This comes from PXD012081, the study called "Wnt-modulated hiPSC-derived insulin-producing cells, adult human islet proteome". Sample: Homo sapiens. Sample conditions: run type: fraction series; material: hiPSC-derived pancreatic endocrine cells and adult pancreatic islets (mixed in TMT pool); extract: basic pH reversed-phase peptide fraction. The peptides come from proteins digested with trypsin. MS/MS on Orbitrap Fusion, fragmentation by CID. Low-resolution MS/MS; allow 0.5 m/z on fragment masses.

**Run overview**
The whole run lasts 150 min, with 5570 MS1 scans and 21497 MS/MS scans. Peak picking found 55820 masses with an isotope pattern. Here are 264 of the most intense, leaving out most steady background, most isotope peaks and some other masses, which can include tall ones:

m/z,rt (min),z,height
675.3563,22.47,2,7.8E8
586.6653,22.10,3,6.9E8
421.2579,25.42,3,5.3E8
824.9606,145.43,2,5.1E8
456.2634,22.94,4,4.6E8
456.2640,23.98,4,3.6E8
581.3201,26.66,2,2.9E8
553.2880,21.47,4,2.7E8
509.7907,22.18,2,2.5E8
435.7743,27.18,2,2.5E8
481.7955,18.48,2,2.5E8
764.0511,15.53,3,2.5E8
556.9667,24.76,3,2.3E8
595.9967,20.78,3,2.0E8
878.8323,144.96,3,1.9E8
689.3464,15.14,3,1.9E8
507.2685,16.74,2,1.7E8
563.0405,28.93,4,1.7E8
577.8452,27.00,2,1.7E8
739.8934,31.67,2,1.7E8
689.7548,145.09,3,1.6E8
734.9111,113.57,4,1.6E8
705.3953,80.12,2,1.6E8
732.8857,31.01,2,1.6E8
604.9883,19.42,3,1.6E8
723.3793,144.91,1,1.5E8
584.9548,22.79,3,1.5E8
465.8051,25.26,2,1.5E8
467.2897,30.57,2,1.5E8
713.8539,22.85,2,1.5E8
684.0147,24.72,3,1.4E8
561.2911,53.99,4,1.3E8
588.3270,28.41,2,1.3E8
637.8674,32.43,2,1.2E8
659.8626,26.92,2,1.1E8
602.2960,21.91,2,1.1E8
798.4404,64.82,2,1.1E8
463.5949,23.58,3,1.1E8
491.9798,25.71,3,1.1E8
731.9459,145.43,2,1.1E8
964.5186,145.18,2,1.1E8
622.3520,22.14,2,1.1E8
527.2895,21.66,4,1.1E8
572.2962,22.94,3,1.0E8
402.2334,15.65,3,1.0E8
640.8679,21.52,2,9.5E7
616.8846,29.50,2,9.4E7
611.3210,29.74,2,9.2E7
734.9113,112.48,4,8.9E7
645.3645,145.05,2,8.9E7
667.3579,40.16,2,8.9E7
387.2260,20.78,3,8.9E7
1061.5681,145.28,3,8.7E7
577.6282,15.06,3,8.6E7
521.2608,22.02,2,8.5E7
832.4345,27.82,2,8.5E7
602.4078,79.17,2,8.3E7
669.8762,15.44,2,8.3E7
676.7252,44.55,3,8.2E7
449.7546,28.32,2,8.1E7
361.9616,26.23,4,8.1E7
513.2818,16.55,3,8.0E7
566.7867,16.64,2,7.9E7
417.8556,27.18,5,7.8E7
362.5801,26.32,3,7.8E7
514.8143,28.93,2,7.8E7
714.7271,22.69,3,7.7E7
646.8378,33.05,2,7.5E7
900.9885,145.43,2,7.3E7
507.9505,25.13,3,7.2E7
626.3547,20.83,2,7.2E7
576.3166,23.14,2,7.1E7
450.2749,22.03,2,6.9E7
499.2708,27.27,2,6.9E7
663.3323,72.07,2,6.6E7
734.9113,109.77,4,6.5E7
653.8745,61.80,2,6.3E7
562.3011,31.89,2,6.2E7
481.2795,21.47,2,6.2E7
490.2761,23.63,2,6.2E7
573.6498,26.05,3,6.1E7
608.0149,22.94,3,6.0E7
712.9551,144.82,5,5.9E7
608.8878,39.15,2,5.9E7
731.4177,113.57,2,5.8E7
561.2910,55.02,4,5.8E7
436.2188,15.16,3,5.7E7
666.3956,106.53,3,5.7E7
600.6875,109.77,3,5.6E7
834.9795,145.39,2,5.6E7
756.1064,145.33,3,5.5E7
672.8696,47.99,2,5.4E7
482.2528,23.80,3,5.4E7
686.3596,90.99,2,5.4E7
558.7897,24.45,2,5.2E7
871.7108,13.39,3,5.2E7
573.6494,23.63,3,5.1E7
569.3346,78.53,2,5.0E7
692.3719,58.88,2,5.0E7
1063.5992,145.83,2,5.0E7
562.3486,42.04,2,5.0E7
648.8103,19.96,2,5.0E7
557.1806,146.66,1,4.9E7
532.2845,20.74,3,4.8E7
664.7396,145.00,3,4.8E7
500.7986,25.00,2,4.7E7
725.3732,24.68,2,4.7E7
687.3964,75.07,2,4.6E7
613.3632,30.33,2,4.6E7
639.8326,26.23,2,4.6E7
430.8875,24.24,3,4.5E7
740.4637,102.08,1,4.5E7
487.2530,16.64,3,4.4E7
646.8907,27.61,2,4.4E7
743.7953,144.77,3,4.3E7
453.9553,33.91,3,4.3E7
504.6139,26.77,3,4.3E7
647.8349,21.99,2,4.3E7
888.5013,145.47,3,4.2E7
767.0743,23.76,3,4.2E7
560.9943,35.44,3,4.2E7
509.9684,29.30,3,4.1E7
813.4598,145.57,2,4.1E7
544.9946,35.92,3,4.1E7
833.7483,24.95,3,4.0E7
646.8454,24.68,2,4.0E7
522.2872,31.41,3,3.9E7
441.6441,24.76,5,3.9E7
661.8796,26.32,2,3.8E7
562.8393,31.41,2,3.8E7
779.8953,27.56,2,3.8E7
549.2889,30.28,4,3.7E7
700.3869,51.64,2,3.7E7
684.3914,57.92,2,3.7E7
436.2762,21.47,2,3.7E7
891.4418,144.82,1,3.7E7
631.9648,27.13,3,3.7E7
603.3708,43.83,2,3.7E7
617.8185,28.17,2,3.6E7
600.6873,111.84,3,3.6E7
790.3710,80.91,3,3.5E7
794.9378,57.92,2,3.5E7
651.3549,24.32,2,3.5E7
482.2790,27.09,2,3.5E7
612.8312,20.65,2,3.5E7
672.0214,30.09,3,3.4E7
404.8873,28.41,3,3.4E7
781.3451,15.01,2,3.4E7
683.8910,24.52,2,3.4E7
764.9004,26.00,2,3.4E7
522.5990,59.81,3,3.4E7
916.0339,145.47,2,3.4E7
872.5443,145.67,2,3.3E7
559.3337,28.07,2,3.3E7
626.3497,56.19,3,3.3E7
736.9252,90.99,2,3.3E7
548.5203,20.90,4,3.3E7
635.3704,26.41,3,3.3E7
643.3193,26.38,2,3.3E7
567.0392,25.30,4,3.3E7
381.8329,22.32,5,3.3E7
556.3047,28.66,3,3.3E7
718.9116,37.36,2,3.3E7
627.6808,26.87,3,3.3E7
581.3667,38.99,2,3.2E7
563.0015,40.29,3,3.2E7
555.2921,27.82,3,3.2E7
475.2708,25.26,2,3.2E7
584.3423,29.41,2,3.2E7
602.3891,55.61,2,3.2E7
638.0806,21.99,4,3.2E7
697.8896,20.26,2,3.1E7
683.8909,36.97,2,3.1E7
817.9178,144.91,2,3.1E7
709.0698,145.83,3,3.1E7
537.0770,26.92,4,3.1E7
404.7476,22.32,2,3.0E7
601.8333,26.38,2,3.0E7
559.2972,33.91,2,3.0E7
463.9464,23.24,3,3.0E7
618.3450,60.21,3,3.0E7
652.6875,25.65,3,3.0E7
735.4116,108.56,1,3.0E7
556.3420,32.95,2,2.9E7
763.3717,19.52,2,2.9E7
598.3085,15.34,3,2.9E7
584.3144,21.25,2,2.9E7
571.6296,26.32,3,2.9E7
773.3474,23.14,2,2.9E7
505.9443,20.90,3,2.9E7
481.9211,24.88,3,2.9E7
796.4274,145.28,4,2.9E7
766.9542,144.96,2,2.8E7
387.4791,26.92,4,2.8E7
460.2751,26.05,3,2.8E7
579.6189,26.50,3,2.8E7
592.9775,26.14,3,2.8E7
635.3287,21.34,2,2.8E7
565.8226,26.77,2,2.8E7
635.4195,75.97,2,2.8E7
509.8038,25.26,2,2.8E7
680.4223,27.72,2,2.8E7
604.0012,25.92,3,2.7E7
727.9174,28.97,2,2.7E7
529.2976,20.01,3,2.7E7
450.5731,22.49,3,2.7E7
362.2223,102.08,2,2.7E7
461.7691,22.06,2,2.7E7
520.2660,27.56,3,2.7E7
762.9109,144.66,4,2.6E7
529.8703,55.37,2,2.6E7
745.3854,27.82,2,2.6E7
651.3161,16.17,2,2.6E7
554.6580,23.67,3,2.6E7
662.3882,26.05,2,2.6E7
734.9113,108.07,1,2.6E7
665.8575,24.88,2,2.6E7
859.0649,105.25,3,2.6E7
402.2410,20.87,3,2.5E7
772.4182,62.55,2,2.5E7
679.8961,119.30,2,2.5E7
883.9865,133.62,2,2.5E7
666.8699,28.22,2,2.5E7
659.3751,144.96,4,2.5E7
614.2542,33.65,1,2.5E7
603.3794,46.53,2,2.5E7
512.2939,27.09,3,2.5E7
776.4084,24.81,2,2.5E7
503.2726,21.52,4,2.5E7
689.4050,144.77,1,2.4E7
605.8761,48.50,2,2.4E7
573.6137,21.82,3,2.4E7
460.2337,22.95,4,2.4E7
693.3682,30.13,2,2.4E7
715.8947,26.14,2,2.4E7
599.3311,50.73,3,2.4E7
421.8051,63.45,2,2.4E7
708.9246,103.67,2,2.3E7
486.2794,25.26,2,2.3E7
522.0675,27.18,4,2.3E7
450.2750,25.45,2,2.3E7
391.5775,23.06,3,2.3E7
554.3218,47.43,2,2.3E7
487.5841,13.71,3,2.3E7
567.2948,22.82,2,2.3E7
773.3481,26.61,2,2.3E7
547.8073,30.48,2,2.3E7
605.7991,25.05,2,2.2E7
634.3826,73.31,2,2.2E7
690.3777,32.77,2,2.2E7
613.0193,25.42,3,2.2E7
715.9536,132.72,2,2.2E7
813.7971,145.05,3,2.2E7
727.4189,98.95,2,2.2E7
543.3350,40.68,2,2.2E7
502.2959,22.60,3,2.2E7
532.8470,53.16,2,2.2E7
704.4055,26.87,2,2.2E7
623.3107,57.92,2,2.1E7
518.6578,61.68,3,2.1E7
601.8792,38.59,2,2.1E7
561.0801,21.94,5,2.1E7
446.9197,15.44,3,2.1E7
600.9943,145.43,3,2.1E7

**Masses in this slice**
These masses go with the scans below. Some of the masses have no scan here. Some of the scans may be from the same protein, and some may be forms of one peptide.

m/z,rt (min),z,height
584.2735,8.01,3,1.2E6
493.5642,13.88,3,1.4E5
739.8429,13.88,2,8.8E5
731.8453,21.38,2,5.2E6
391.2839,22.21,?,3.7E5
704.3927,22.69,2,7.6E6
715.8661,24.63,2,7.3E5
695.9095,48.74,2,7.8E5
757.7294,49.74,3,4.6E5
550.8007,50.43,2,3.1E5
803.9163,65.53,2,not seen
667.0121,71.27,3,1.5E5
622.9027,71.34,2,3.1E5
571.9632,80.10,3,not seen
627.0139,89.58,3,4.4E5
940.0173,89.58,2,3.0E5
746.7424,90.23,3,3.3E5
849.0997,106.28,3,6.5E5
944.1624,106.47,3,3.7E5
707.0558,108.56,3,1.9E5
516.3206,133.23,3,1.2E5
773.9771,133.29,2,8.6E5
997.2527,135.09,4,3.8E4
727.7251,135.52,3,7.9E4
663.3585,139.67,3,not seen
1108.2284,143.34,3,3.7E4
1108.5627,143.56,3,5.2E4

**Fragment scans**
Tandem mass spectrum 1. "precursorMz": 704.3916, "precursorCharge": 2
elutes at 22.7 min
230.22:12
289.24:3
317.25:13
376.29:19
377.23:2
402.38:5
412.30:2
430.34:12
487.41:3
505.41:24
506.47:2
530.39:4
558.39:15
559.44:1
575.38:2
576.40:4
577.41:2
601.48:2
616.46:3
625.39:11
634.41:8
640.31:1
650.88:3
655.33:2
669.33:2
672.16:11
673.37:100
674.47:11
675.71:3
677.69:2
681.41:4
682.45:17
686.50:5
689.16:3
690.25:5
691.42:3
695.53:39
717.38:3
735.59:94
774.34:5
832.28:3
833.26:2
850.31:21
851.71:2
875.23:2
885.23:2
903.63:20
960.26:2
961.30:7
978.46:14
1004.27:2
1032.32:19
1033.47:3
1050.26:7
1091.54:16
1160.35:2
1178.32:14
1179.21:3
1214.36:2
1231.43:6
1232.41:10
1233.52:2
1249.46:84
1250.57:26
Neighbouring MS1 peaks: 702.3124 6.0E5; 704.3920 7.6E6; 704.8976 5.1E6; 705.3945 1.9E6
Matches:
1) [+229.1629]-SLQDTEEK[+229.1629] | secure
Protein: Pro-glucagon (GCG, P01275)
Marked peaks: y1 (376.29); y2 (505.41); y3 (634.41); y4 (735.59); y5 (850.31); y6 (978.46); y7 (1091.54); b1 (317.25); b2 (430.34); b3 (558.39); b4 (673.37); b5 (774.34); b6 (903.63); b7 (1032.32); y2-H2O (487.41); y3-H2O (616.46); y4-H2O (717.38); b2-H2O (412.30); a1 (289.24); a2 (402.38); a3 (530.39); precursor-H2O++ (695.53); y1 isotope (377.23); y2 isotope (506.47); b3 isotope (559.44); b4 isotope (674.47); b7 isotope (1033.47)

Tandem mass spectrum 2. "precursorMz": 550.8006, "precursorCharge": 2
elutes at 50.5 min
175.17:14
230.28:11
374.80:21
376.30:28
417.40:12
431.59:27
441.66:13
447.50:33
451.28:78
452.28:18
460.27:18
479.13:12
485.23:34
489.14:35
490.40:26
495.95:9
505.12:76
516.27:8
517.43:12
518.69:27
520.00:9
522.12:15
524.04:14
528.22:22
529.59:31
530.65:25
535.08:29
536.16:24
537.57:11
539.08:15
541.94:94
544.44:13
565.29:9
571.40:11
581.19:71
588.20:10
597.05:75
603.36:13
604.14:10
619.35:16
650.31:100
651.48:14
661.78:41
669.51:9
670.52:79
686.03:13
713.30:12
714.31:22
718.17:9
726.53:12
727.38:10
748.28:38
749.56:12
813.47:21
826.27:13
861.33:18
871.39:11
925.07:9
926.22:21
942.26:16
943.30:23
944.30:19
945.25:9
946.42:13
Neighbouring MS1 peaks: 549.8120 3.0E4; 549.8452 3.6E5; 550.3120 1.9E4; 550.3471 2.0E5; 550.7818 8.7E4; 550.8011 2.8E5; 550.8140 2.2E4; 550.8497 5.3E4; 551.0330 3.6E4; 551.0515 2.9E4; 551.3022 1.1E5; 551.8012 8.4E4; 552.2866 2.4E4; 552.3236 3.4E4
Matches:
1) [+229.1629]-ASFDYLR | probable
Protein: Sesquipedalian-1 (PHETA1, Q8N4B1)
Marked peaks: y1 (175.17); y3 (451.28); y5 (713.30); b3 (535.08); b4 (650.31); b5 (813.47); b6 (926.22); precursor-H2O++ (541.94); y3 isotope (452.28); b4 isotope (651.48)

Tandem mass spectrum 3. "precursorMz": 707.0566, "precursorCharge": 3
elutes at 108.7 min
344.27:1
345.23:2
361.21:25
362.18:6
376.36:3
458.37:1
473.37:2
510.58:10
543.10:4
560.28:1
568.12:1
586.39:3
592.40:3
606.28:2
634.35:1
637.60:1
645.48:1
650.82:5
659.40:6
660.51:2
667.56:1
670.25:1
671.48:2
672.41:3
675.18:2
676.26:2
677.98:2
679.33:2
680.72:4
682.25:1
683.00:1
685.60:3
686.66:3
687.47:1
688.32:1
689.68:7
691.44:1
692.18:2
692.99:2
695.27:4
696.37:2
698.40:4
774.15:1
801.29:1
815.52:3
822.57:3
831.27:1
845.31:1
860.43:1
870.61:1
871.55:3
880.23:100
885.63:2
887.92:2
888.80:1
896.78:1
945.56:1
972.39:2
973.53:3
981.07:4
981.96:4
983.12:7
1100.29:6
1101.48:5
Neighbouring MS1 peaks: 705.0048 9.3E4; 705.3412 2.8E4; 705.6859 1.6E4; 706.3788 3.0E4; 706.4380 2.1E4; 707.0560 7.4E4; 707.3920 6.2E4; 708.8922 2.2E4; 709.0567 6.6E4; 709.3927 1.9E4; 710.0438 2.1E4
Matches:
1) [+229.1629]-DIQQSLADVSK[+229.1629]DWR | secure
Protein: Exocyst complex component 3 (EXOC3, O60645)
Marked peaks: y2 (361.21); y6++ (510.58); y13++ (887.92); b3 (586.39); b12++ (880.23); y4-H2O (815.52); y2 isotope (362.18)

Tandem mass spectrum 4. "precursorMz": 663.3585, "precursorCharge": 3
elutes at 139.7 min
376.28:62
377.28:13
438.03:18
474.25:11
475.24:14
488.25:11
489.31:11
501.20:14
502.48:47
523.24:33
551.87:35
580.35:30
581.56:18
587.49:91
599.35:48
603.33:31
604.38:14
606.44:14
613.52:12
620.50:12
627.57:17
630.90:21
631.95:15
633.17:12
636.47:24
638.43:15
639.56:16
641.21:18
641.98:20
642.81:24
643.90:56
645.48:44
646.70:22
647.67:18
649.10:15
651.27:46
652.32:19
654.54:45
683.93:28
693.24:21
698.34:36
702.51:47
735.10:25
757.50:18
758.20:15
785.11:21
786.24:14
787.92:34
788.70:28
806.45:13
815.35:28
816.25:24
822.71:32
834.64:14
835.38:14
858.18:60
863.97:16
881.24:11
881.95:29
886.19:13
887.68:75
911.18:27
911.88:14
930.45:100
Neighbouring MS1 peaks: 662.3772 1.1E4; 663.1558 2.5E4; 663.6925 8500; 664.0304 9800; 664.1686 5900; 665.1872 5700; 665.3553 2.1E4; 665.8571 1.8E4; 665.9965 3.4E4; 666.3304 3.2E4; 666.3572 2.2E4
Matches:
1) [+229.1629]-RDFPEEVAIVEELGR | secure
Protein: Pro-glucagon (GCG, P01275)
Marked peaks: y4 (474.25); y5 (603.33); y6 (702.51); y7 (815.35); b2 (501.20); b5++ (438.03); b6++ (502.48); b7++ (551.87); b8++ (587.49); b9++ (643.90); b11++ (758.20); b12++ (822.71); y5 isotope (604.38)

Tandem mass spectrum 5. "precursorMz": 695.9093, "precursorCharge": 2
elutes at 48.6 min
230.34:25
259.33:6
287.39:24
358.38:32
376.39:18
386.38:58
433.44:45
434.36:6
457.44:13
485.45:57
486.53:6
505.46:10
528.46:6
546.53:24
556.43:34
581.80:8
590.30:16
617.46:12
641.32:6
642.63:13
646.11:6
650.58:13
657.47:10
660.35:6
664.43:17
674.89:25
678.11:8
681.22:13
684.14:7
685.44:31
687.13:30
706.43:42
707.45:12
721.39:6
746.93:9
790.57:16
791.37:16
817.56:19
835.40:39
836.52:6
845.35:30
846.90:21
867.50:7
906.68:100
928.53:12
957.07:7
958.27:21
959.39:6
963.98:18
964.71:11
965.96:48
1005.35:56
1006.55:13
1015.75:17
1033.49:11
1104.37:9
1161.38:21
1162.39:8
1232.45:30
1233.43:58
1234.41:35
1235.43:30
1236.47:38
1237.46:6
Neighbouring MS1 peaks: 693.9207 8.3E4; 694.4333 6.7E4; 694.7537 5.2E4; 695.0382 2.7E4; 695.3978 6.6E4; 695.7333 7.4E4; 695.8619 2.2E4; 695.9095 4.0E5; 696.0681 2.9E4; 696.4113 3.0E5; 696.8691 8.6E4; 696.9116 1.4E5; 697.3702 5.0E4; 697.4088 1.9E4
Matches:
1) [+229.1629]-GVVAEC[+57.0215]IGK[+229.1629] | secure
Protein: Cullin-associated NEDD8-dissociated protein 2 (CAND2, O75155)
Marked peaks: y1 (376.39); y2 (433.44); y3 (546.53); y4 (706.43); y5 (835.40); y6 (906.68); y7 (1005.35); b1 (287.39); b2 (386.38); b3 (485.45); b4 (556.43); b5 (685.44); b6 (845.35); b8 (1015.75); a1 (259.33); a2 (358.38); a3 (457.44); a5 (657.47); y5-H2O or a6 (817.56); precursor-H2O++ (687.13); y2 isotope (434.36); b3 isotope (486.53); y4 isotope (707.45); y5 isotope (836.52); y7 isotope (1006.55)

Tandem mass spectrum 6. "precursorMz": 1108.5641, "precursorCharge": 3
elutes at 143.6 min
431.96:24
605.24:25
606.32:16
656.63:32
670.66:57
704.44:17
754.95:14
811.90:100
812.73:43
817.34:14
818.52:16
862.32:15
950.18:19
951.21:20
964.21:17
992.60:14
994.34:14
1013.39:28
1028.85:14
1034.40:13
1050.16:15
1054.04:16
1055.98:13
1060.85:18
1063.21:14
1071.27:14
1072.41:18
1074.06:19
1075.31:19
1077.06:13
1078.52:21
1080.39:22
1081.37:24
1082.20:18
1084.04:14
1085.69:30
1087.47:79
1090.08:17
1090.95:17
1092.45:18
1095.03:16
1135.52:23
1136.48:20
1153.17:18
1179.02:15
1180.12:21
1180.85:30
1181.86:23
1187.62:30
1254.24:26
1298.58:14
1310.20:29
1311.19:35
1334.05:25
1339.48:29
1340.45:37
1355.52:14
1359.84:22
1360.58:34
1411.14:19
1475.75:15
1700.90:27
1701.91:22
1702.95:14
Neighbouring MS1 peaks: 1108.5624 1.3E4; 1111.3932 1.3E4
Matches:
1) [+229.1629]-K[+229.1629]C[+57.0215]DQYWPADGSEEYGNFLVTQK[+229.1629] with an M+1 precursor | probable
Protein: Receptor-type tyrosine-protein phosphatase zeta (PTPRZ1, P23471)
Marked peaks: y3 (605.24); y4 (704.44); y5 (817.34); y7 (1078.52); y8 (1135.52); y9 (1298.58); y13 (1700.90); y16++ (992.60); b3 (862.32); b3++ (431.96); b6 (1339.48); b6++ (670.66); b9++ (811.90); b13++ (1013.39); b16++ (1180.12); b18++ (1310.20); y17++ or b14-H2O++ (1085.69); b19++ or y21-H2O++ (1359.84); y13 isotope (1701.91)

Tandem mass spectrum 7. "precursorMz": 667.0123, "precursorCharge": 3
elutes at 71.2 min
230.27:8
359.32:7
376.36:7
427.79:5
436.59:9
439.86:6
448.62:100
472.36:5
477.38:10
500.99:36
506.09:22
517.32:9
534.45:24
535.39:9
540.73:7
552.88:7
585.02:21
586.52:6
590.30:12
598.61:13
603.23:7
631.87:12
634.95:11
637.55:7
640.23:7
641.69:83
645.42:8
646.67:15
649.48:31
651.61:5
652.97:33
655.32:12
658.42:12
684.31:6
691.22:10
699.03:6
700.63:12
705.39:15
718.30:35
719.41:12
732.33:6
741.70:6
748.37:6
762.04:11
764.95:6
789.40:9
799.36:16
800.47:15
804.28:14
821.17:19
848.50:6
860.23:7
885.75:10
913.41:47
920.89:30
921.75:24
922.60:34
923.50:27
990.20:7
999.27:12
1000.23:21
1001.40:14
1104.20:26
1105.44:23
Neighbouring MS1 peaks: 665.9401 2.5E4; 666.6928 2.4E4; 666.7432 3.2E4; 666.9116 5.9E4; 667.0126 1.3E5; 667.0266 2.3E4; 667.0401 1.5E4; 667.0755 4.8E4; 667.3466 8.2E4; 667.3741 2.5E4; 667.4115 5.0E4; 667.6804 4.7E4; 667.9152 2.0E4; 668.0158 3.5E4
Matches:
1) [+229.1629]-EIMDAAEDYAK[+229.1629]ER | secure
Protein: Aspartate--tRNA ligase, cytoplasmic (DARS1, P14868)
Marked peaks: y4 (732.33); y5++ (448.62); y6++ (506.09); y9++ (641.69); y10++ (699.03); y12++ (821.17); b1 (359.32); b2 (472.36); b3 (603.23); b4 (718.30); b5 (789.40); b8++ (552.88); b11++ (848.50); b12++ (913.41); b4 isotope (719.41)

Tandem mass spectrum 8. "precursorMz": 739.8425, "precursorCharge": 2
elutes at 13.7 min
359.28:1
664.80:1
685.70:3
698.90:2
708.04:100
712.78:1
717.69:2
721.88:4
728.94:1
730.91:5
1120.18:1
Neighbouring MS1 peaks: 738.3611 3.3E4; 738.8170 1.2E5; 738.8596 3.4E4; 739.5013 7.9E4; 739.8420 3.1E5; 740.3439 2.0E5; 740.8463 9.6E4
Matches:
1) [+229.1629]-EYYTQNM[+15.9949]ER | probable
Protein: Pre-mRNA-splicing factor RBM22 (RBM22, Q9NW64)
Marked peaks: b1 (359.28); precursor-H2O++ (730.91)

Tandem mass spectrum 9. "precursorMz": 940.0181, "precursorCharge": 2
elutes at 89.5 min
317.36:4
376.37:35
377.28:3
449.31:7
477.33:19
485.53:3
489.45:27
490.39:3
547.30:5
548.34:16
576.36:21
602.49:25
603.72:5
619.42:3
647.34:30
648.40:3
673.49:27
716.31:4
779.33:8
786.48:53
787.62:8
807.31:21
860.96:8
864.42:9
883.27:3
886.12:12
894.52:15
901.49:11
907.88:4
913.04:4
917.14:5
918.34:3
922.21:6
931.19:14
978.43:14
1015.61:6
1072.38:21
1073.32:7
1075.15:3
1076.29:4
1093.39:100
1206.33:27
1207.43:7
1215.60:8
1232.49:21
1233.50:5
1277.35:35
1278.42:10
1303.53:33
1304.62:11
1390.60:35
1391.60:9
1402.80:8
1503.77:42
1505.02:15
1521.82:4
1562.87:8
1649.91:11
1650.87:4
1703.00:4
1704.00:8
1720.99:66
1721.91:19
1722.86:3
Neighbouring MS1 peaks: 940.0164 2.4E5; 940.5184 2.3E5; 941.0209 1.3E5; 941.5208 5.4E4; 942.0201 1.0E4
Matches:
1) [+229.1629]-SC[+57.0215]VAC[+57.0215]GNDIALIK[+229.1629] | probable
Protein: Chymotrypsin-like elastase family member 3B (CELA3B, P08861) (or a close relative)
Marked peaks: y1 (376.37); y2 (489.45); y3 (602.49); y4 (673.49); y5 (786.48); y6 (901.49); y7 (1015.61); y8 (1072.38); y9 (1232.49); y10 (1303.53); y11 (1402.80); y12 (1562.87); b1 (317.36); b2 (477.33); b3 (576.36); b4 (647.34); b5 (807.31); b6 (864.42); b7 (978.43); b8 (1093.39); b9 (1206.33); b10 (1277.35); b11 (1390.60); b12 (1503.77); y9-NH3 (1215.60); b8-NH3 (1076.29); a2 (449.31); a3 (548.34); a4 (619.42); a5 (779.33); precursor-H2O++ (931.19); y1 isotope (377.28); y2 isotope (490.39); b4 isotope (648.40); y5 isotope (787.62); y8 isotope (1073.32); b9 isotope (1207.43); y9 isotope (1233.50); b10 isotope (1278.42); y10 isotope (1304.62); b11 isotope (1391.60)

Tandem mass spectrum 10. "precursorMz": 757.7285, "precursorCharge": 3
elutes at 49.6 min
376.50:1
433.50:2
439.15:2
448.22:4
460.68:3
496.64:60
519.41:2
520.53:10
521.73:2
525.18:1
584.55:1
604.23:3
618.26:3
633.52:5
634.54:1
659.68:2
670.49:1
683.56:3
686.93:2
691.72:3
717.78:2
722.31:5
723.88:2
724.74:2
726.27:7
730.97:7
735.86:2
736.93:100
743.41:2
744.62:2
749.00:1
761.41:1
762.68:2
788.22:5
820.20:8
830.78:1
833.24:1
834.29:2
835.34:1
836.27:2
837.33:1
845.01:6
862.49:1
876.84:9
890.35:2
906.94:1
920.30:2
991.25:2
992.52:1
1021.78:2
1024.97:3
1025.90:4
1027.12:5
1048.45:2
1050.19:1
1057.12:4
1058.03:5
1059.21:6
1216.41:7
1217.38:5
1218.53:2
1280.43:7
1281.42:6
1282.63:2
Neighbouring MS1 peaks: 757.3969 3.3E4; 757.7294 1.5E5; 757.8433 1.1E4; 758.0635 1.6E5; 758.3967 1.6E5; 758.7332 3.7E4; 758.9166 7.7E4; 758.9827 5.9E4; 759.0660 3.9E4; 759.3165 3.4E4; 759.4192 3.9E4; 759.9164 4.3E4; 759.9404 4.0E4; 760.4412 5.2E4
Matches:
1) [+229.1629]-C[+57.0215]EK[+229.1629]N[+0.9840]GWM[+15.9949]EQISGK[+229.1629] | favoured
2) [+229.1629]-C[+57.0215]EK[+229.1629]N[+0.9840]GW[+15.9949]MEQISGK[+229.1629] | outside chance
Localization is not certain.
Protein: Heterochromatin protein 1-binding protein 3 (HP1BP3, Q5SSJ5)
Marked peaks, taking the likeliest candidate: y2 (433.50); y3 (520.53); y4 (633.52); b4++ (496.64); b7++ (691.72); b9++ (820.20); b11++ (920.30); b10++ or b3 (876.84); y3 isotope (521.73); y4 isotope (634.54)

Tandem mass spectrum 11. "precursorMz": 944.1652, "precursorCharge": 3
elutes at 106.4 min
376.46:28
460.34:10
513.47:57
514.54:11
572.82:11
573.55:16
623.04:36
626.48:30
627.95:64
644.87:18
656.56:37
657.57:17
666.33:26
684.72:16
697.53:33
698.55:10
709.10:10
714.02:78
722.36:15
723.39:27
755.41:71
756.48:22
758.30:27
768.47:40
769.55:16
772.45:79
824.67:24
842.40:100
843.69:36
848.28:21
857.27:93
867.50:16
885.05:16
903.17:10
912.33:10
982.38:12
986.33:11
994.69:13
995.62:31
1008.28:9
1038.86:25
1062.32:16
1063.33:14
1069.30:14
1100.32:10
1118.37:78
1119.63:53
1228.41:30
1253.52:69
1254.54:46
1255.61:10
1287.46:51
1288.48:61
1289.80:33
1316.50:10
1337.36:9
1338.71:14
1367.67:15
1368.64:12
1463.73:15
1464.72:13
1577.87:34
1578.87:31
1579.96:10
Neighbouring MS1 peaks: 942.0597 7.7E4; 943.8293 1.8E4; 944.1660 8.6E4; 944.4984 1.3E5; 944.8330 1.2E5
Matches:
1) [+229.1629]-GGPGSAVSP[+15.9949]YPTFNPSSDVAALHK[+229.1629] | favoured
Protein: Annexin A1 (ANXA1, P04083), if the peptide is right
Marked peaks: y1 (376.46); y2 (513.47); y3 (626.48); y4 (697.53); y5 (768.47); y6 (867.50); y10 (1253.52); y11 (1367.67); y11++ (684.72); y12++ (758.30); y14++ (857.27); y17++ (1038.86); b6 (656.56); b7 (755.41); b8 (842.40); b13 (1463.73); b14 (1577.87); b23++ (1228.41); b13-H2O++ (723.39); b18++ or y7 (982.38); y2 isotope (514.54); b6 isotope (657.57); y4 isotope (698.55); b7 isotope (756.48); y5 isotope (769.55); y10 isotope (1254.54); y11 isotope (1368.64); b13 isotope (1464.72); b14 isotope (1578.87)

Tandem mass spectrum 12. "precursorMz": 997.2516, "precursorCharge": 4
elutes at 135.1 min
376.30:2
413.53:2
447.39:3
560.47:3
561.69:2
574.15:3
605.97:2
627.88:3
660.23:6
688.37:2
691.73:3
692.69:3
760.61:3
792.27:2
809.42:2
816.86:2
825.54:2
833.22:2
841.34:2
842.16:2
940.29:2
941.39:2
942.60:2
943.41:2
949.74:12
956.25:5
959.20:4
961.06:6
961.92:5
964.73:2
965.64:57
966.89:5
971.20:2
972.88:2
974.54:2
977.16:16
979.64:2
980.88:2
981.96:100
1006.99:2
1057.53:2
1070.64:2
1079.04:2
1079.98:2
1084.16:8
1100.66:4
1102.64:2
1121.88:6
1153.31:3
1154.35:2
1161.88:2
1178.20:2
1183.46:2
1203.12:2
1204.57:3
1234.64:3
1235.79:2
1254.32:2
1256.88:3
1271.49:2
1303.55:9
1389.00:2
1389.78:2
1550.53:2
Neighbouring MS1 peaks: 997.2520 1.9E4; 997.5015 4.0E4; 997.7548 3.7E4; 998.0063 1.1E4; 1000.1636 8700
Matches:
1) [+229.1629]-M[+31.9898]MVDK[+229.1629]DGDVTVTNDGATILSMM[+15.9949]DVDHQIAK[+229.1629] | outside chance
2) [+229.1629]-M[+31.9898]MVDK[+229.1629]DGDVTVTNDGATILSM[+15.9949]MDVDHQIAK[+229.1629] | outside chance
3) [+229.1629]-MM[+31.9898]VDK[+229.1629]DGDVTVTNDGATILSMM[+15.9949]DVDHQIAK[+229.1629] | outside chance
Localization is not certain.
Protein: T-complex protein 1 subunit epsilon (CCT5, P48643), if the peptide is right
Marked peaks, taking the likeliest candidate: y2 (447.39); y3 (560.47); y4 (688.37); y11++ (760.61); y19++ (1153.31); y24++ (1389.00); b6++ (605.97); b16++ (1070.64)

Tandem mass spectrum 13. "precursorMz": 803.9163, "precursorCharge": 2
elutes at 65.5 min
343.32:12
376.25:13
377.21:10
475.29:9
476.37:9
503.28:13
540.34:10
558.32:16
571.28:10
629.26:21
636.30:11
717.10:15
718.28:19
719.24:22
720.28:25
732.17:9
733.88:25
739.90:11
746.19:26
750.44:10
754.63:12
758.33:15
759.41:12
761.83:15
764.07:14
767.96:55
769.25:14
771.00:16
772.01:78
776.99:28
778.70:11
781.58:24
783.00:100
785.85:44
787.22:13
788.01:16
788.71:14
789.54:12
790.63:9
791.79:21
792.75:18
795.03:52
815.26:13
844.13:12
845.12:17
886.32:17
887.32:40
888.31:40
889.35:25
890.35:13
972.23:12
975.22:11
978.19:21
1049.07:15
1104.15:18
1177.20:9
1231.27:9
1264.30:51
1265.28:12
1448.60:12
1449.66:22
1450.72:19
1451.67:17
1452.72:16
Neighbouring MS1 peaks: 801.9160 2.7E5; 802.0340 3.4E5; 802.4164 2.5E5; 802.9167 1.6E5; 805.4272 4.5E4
Matches:
1) [+229.1629]-ISQAWC[+57.0215]ETNLR | secure
Protein: Ras-responsive element-binding protein 1 (RREB1, Q92766)
Marked peaks: y4 (503.28); y7 (978.19); y8 (1049.07); y9 (1177.20); y10 (1264.30); b3 (558.32); b4 (629.26); b5 (815.26); b6 (975.22); b7 (1104.15); precursor-H2O++ (795.03); y10 isotope (1265.28)

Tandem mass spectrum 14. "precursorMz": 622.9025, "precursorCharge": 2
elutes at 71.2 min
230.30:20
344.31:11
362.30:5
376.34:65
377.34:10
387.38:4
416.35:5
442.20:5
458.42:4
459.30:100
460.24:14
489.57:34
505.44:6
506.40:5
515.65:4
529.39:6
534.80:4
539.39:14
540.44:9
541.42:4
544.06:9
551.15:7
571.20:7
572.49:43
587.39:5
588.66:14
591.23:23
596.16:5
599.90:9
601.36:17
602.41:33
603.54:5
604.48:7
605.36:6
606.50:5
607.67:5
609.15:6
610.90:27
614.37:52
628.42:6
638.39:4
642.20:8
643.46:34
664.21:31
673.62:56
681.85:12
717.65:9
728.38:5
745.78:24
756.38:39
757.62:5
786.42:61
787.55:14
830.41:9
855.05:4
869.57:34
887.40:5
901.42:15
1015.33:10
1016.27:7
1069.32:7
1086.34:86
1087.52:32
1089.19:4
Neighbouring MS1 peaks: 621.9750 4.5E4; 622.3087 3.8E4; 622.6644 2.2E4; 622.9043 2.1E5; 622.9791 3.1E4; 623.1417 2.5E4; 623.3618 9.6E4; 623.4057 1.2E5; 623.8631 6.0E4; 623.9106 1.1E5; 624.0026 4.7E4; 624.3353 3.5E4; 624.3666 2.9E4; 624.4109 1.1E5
Matches:
1) [+229.1629]-NDIALIK[+229.1629] | uncertain
2) [+229.1629]-NDIALLK[+229.1629] | uncertain
I/L variants: identical fragment masses.
Protein: Chymotrypsin-like elastase family member 3B (CELA3B, P08861) (or a close relative)
Marked peaks, taking the likeliest candidate: y1 (376.34); y2 (489.57); y3 (602.41); y4 (673.62); y5 (786.42); y6 (901.42); b1 (344.31); b2 (459.30); b3 (572.49); b4 (643.46); b5 (756.38); b6 (869.57); b2-NH3 (442.20); precursor-H2O++ (614.37); y1 isotope (377.34); b2 isotope (460.24); y3 isotope (603.54); y5 isotope (787.55)

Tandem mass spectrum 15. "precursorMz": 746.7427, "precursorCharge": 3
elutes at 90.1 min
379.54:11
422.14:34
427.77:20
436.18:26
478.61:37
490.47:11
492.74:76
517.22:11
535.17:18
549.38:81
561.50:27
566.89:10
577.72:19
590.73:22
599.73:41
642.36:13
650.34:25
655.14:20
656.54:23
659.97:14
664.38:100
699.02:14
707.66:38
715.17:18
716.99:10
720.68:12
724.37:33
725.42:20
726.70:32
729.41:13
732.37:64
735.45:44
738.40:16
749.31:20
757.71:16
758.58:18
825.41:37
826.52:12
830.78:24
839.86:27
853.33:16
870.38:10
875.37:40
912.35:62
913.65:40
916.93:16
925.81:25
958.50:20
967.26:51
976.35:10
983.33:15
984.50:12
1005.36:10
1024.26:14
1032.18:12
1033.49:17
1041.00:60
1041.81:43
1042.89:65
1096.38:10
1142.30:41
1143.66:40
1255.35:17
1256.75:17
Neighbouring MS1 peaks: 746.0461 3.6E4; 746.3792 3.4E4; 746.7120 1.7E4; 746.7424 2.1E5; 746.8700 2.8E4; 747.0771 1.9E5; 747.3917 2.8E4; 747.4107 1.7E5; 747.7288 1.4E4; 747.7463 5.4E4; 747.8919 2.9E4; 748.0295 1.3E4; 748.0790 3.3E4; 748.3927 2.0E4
Matches:
1) [+229.1629]-C[+57.0215]RPNLLITESTYATTIR | secure
Protein: Integrator complex subunit 11 (INTS11, Q5TA45)
Marked peaks: y4 (490.47); y5 (561.50); y6 (724.37); y7 (825.41); y8 (912.35); y10 (1142.30); b5 (870.38); b6++ (492.74); b8++ (599.73); b10++ (707.66); b12++ (839.86); b13++ (875.37); b14++ (925.81); b15++ (976.35); b5-NH3 (853.33); a4 (729.41); y6 isotope (725.42); y7 isotope (826.52)

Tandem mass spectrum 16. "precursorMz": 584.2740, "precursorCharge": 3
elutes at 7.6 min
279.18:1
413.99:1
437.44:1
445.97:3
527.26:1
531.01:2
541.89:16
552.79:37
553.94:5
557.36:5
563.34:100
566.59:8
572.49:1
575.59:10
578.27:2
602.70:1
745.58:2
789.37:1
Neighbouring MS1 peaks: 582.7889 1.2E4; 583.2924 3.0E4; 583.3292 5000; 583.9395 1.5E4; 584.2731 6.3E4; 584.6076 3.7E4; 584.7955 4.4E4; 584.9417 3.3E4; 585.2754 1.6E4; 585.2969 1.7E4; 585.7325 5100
Matches:
1) [+229.1629]-M[+15.9949]GPSGGEGM[+15.9949]EPERR | uncertain
Protein: LIM and SH3 domain protein 1 (LASP1, Q14847), if the peptide is right
Marked peaks: y4 (557.36); y7++ (445.97)

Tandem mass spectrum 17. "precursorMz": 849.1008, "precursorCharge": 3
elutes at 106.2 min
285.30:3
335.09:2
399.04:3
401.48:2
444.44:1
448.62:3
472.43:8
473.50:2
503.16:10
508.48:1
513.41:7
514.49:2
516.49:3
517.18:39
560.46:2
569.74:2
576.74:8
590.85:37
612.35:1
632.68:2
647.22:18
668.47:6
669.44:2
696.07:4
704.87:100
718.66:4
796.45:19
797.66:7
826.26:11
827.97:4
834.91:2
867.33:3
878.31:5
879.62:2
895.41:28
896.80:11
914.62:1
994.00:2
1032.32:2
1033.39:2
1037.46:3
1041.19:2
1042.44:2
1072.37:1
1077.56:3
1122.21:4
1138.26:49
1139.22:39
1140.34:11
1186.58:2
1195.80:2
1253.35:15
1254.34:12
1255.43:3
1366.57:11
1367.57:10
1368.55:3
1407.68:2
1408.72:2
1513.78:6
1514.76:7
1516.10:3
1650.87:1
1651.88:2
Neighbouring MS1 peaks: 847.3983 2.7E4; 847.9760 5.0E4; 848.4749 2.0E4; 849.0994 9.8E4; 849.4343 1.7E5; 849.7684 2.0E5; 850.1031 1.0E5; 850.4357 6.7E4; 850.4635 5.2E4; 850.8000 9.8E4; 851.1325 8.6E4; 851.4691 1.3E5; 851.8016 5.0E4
Matches:
1) [+229.1629]-GNAPVQVHFLDPYC[+57.0215]SASVAGAR | secure
Protein: Rhophilin-2 (RHPN2, Q8IUC4)
Marked peaks: y9 (878.31); y11 (1138.26); y11++ (569.74); y12 (1253.35); y13 (1366.57); y14 (1513.78); y15++ (826.26); b3 (472.43); b5 (668.47); b6 (796.45); b7 (895.41); b8 (1032.32); b8++ (517.18); b10++ (647.22); b11 (1407.68); b11++ (704.87); b19++ (1122.21); b18-H2O++ (1077.56); b3 isotope (473.50); b5 isotope (669.44); b8 isotope (1033.39); y11 isotope (1139.22); y12 isotope (1254.34); y13 isotope (1367.57); b11 isotope (1408.72); y14 isotope (1514.76)

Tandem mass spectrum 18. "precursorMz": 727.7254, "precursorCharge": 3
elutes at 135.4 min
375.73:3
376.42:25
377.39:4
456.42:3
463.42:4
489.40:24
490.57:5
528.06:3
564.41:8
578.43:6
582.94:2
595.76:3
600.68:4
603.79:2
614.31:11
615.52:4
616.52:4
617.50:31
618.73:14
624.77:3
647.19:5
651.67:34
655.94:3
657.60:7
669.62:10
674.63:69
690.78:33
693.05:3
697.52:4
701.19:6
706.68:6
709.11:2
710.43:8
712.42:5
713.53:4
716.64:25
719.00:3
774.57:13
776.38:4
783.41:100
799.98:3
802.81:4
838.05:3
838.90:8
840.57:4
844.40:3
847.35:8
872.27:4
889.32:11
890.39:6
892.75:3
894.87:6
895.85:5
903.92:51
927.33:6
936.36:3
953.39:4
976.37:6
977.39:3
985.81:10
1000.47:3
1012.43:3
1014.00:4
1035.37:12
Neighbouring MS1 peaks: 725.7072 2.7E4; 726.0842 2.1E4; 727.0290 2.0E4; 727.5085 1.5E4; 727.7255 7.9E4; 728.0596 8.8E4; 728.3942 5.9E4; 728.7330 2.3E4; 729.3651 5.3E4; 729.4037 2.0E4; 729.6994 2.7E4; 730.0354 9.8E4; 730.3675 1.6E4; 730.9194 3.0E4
Matches:
1) [+229.1629]-ILC[+57.0215]C[+57.0215]ISC[+57.0215]NSNIQIK[+229.1629] | secure
Protein: Nuclear pore complex protein Nup205 (NUP205, Q92621)
Marked peaks: y1 (376.42); y2 (489.40); y3 (617.50); b2 (456.42); b4 (776.38); b5 (889.32); b9++ (669.62); b12++ (847.35); b13++ (903.92); y1 isotope (377.39); y2 isotope (490.57); b5 isotope (890.39)

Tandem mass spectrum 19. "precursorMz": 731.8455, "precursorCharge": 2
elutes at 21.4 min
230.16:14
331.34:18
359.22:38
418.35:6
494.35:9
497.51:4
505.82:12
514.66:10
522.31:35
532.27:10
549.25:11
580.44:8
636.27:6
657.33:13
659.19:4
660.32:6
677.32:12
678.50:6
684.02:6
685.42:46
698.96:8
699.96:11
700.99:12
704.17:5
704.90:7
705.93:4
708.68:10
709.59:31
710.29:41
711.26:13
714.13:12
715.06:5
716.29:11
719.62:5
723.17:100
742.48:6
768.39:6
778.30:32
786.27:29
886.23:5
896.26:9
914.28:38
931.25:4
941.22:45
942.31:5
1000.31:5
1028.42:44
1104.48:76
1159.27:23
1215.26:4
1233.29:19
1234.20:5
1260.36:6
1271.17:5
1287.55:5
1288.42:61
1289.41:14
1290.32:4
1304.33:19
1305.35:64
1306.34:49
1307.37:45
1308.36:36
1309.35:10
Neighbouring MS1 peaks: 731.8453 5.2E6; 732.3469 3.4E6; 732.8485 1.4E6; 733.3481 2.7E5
Matches:
1) [+229.1629]-EYYTQNMER | secure
Protein: Pre-mRNA-splicing factor RBM22 (RBM22, Q9NW64)
Marked peaks: y4 (549.25); y5 (677.32); y6 (778.30); y7 (941.22); y8 (1104.48); b1 (359.22); b2 (522.31); b3 (685.42); b4 (786.27); b5 (914.28); b6 (1028.42); b7 (1159.27); b8 (1288.42); y4-NH3 (532.27); y5-H2O (659.19); y5-NH3 (660.32); b4-H2O (768.39); b5-H2O (896.26); a1 (331.34); a2 (494.35); a3 (657.33); precursor-H2O++ (723.17); y5 isotope (678.50); y7 isotope (942.31); b8 isotope (1289.41)

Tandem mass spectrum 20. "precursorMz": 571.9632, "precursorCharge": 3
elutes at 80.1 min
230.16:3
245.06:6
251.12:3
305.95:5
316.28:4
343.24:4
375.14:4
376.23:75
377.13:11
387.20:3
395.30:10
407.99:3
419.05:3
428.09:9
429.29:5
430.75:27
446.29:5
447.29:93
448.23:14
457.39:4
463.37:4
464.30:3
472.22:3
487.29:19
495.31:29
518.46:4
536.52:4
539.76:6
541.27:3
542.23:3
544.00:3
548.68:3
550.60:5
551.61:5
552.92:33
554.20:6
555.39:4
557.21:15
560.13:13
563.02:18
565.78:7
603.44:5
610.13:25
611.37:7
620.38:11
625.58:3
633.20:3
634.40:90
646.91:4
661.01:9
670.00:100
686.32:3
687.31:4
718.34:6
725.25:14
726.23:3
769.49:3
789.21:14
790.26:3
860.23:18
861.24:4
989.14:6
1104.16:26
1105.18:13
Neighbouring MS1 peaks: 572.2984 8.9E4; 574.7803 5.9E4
Compared with scan 7, the neutral mass is about 285.15 Da lighter. Shared peaks include scan 7's b2, b4, b5 and b8++. Shifted by that mass: scan 7's y4 to 447.29 (y2 here).
Matches:
1) [+229.1629]-EIMDAAEDYAK[+229.1629] | secure
Protein: Aspartate--tRNA ligase, cytoplasmic (DARS1, P14868)
Marked peaks: y1 (376.23); y2 (447.29); y3 (610.13); y4 (725.25); y5++ (428.09); y6++ (463.37); b2 (472.22); b4 (718.34); b5 (789.21); b5++ (395.30); b6 (860.23); b6++ (430.75); b7++ (495.31); b8 (1104.16); b8++ (552.92); b9++ (634.40); b10++ (670.00); y1 isotope (377.13); y2 isotope (448.23); y4 isotope (726.23); b5 isotope (790.26); b6 isotope (861.24); b8 isotope (1105.18)

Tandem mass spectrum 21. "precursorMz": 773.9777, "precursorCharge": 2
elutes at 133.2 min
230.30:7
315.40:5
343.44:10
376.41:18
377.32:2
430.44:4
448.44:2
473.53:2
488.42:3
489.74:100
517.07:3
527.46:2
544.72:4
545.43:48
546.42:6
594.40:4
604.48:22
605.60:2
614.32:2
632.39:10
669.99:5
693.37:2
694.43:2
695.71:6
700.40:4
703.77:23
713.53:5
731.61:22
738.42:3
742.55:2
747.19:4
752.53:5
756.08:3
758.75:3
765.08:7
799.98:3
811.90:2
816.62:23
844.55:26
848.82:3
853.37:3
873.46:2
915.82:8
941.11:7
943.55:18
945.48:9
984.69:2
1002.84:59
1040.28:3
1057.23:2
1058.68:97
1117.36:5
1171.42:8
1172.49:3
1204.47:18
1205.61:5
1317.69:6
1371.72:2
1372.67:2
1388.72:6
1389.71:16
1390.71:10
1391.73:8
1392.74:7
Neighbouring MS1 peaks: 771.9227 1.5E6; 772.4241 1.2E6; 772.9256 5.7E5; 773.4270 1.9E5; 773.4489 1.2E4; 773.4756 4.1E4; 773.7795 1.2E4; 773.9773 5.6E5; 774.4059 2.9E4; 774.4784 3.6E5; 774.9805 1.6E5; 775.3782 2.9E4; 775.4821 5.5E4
Matches:
1) [+229.1629]-ISDSVLVDIK[+229.1629] | secure
Protein: T-complex protein 1 subunit epsilon (CCT5, P48643)
Marked peaks: y1 (376.41); y2 (489.74); y3 (604.48); y4 (703.77); y5 (816.62); y6 (915.82); y7 (1002.84); b1 (343.44); b2 (430.44); b3 (545.43); b4 (632.39); b5 (731.61); b6 (844.55); b7 (943.55); b8 (1058.68); y7-H2O (984.69); b3-H2O (527.46); b4-H2O (614.32); b5-H2O (713.53); a1 (315.40); precursor-H2O++ (765.08); y1 isotope (377.32); b3 isotope (546.42); y3 isotope (605.60)

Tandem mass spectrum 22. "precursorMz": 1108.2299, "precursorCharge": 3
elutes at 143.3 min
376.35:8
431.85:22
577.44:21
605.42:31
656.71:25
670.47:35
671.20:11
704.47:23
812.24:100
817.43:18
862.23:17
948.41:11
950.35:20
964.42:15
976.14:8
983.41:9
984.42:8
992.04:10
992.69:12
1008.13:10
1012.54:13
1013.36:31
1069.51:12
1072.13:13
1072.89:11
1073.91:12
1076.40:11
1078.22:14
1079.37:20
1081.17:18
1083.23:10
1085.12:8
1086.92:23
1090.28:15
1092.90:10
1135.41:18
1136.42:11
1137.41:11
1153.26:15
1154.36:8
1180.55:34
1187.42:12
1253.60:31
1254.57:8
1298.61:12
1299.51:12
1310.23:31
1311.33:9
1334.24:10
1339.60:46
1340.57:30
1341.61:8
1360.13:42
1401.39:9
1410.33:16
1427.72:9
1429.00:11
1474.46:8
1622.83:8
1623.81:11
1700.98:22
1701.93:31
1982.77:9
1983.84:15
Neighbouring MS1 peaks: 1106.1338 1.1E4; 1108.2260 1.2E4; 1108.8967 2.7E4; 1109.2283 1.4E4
Matches:
1) [+229.1629]-K[+229.1629]C[+57.0215]DQYWPADGSEEYGNFLVTQK[+229.1629] | secure
Protein: Receptor-type tyrosine-protein phosphatase zeta (PTPRZ1, P23471)
Marked peaks: y1 (376.35); y3 (605.42); y4 (704.47); y5 (817.43); y6 (964.42); y9 (1298.61); y10 (1427.72); y13 (1700.98); y16 (1983.84); y16++ (992.69); b3 (862.23); b3++ (431.85); b5++ (577.44); b6 (1339.60); b6++ (670.47); b9 (1622.83); b9++ (812.24); b12++ (948.41); b13++ (1013.36); b17++ (1253.60); b18++ (1310.23); b19++ (1360.13); b20++ (1410.33); b21++ (1474.46); y16-H2O++ (983.41); y17-H2O++ (1076.40); y8 or b5-H2O (1135.41); y9 isotope (1299.51); b6 isotope (1340.57)

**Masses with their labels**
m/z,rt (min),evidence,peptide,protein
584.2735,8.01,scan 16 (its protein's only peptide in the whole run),[+229.1629]-M[+15.9949]GPSGGEGM[+15.9949]EPERR (uncertain),"LASP1, if the peptide is right (rests on one peptide)"
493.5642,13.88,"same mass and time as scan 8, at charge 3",[+229.1629]-EYYTQNM[+15.9949]ER,RBM22
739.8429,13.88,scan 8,[+229.1629]-EYYTQNM[+15.9949]ER,RBM22
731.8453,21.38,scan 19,[+229.1629]-EYYTQNMER,RBM22
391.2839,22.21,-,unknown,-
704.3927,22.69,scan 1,[+229.1629]-SLQDTEEK[+229.1629],GCG
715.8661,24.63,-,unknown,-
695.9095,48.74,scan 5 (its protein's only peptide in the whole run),[+229.1629]-GVVAEC[+57.0215]IGK[+229.1629],CAND2 (rests on one peptide)
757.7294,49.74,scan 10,[+229.1629]-C[+57.0215]EK[+229.1629]N[+0.9840]GWM[+15.9949]EQISGK[+229.1629] (site uncertain),HP1BP3
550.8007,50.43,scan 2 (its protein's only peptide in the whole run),[+229.1629]-ASFDYLR,PHETA1 (rests on one peptide)
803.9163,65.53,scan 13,[+229.1629]-ISQAWC[+57.0215]ETNLR,RREB1
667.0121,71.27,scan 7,[+229.1629]-EIMDAAEDYAK[+229.1629]ER,DARS1
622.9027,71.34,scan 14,[+229.1629]-NDIALIK[+229.1629] (I or L uncertain),CELA3B (or a close relative)
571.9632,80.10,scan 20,[+229.1629]-EIMDAAEDYAK[+229.1629],DARS1
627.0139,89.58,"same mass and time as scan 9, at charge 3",[+229.1629]-SC[+57.0215]VAC[+57.0215]GNDIALIK[+229.1629],CELA3B (or a close relative)
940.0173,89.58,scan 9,[+229.1629]-SC[+57.0215]VAC[+57.0215]GNDIALIK[+229.1629],CELA3B (or a close relative)
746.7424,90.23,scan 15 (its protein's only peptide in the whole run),[+229.1629]-C[+57.0215]RPNLLITESTYATTIR,INTS11 (rests on one peptide)
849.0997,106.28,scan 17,[+229.1629]-GNAPVQVHFLDPYC[+57.0215]SASVAGAR,RHPN2
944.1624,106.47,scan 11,[+229.1629]-GGPGSAVSP[+15.9949]YPTFNPSSDVAALHK[+229.1629] (uncertain),"ANXA1, if the peptide is right"
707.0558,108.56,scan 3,[+229.1629]-DIQQSLADVSK[+229.1629]DWR,EXOC3
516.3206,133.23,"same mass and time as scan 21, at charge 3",[+229.1629]-ISDSVLVDIK[+229.1629],CCT5
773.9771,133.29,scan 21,[+229.1629]-ISDSVLVDIK[+229.1629],CCT5
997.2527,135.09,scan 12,[+229.1629]-M[+31.9898]MVDK[+229.1629]DGDVTVTNDGATILSMM[+15.9949]DVDHQIAK[+229.1629] (only a guess),"CCT5, if the peptide is right"
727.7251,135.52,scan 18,[+229.1629]-ILC[+57.0215]C[+57.0215]ISC[+57.0215]NSNIQIK[+229.1629],NUP205
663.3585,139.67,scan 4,[+229.1629]-RDFPEEVAIVEELGR,GCG
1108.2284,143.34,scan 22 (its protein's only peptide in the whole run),[+229.1629]-K[+229.1629]C[+57.0215]DQYWPADGSEEYGNFLVTQK[+229.1629],PTPRZ1 (rests on one peptide)
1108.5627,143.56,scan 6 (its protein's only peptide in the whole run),[+229.1629]-K[+229.1629]C[+57.0215]DQYWPADGSEEYGNFLVTQK[+229.1629] with an M+1 precursor,PTPRZ1 (rests on one peptide)

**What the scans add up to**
- Scans 1 and 4: 2 peptides of Pro-glucagon (GCG, P01275). These scans cover residues 22-29 and 130-144 of its 180 residues.
- Scans 7 and 20: 2 peptides of Aspartate--tRNA ligase, cytoplasmic (DARS1, P14868). These scans cover residues 16-28 of its 501 residues.
- Scans 9 and 14: 2 peptides of Chymotrypsin-like elastase family member 3B (CELA3B, P08861). These scans cover residues 116-128 of its 270 residues. Each could also come from a close relative.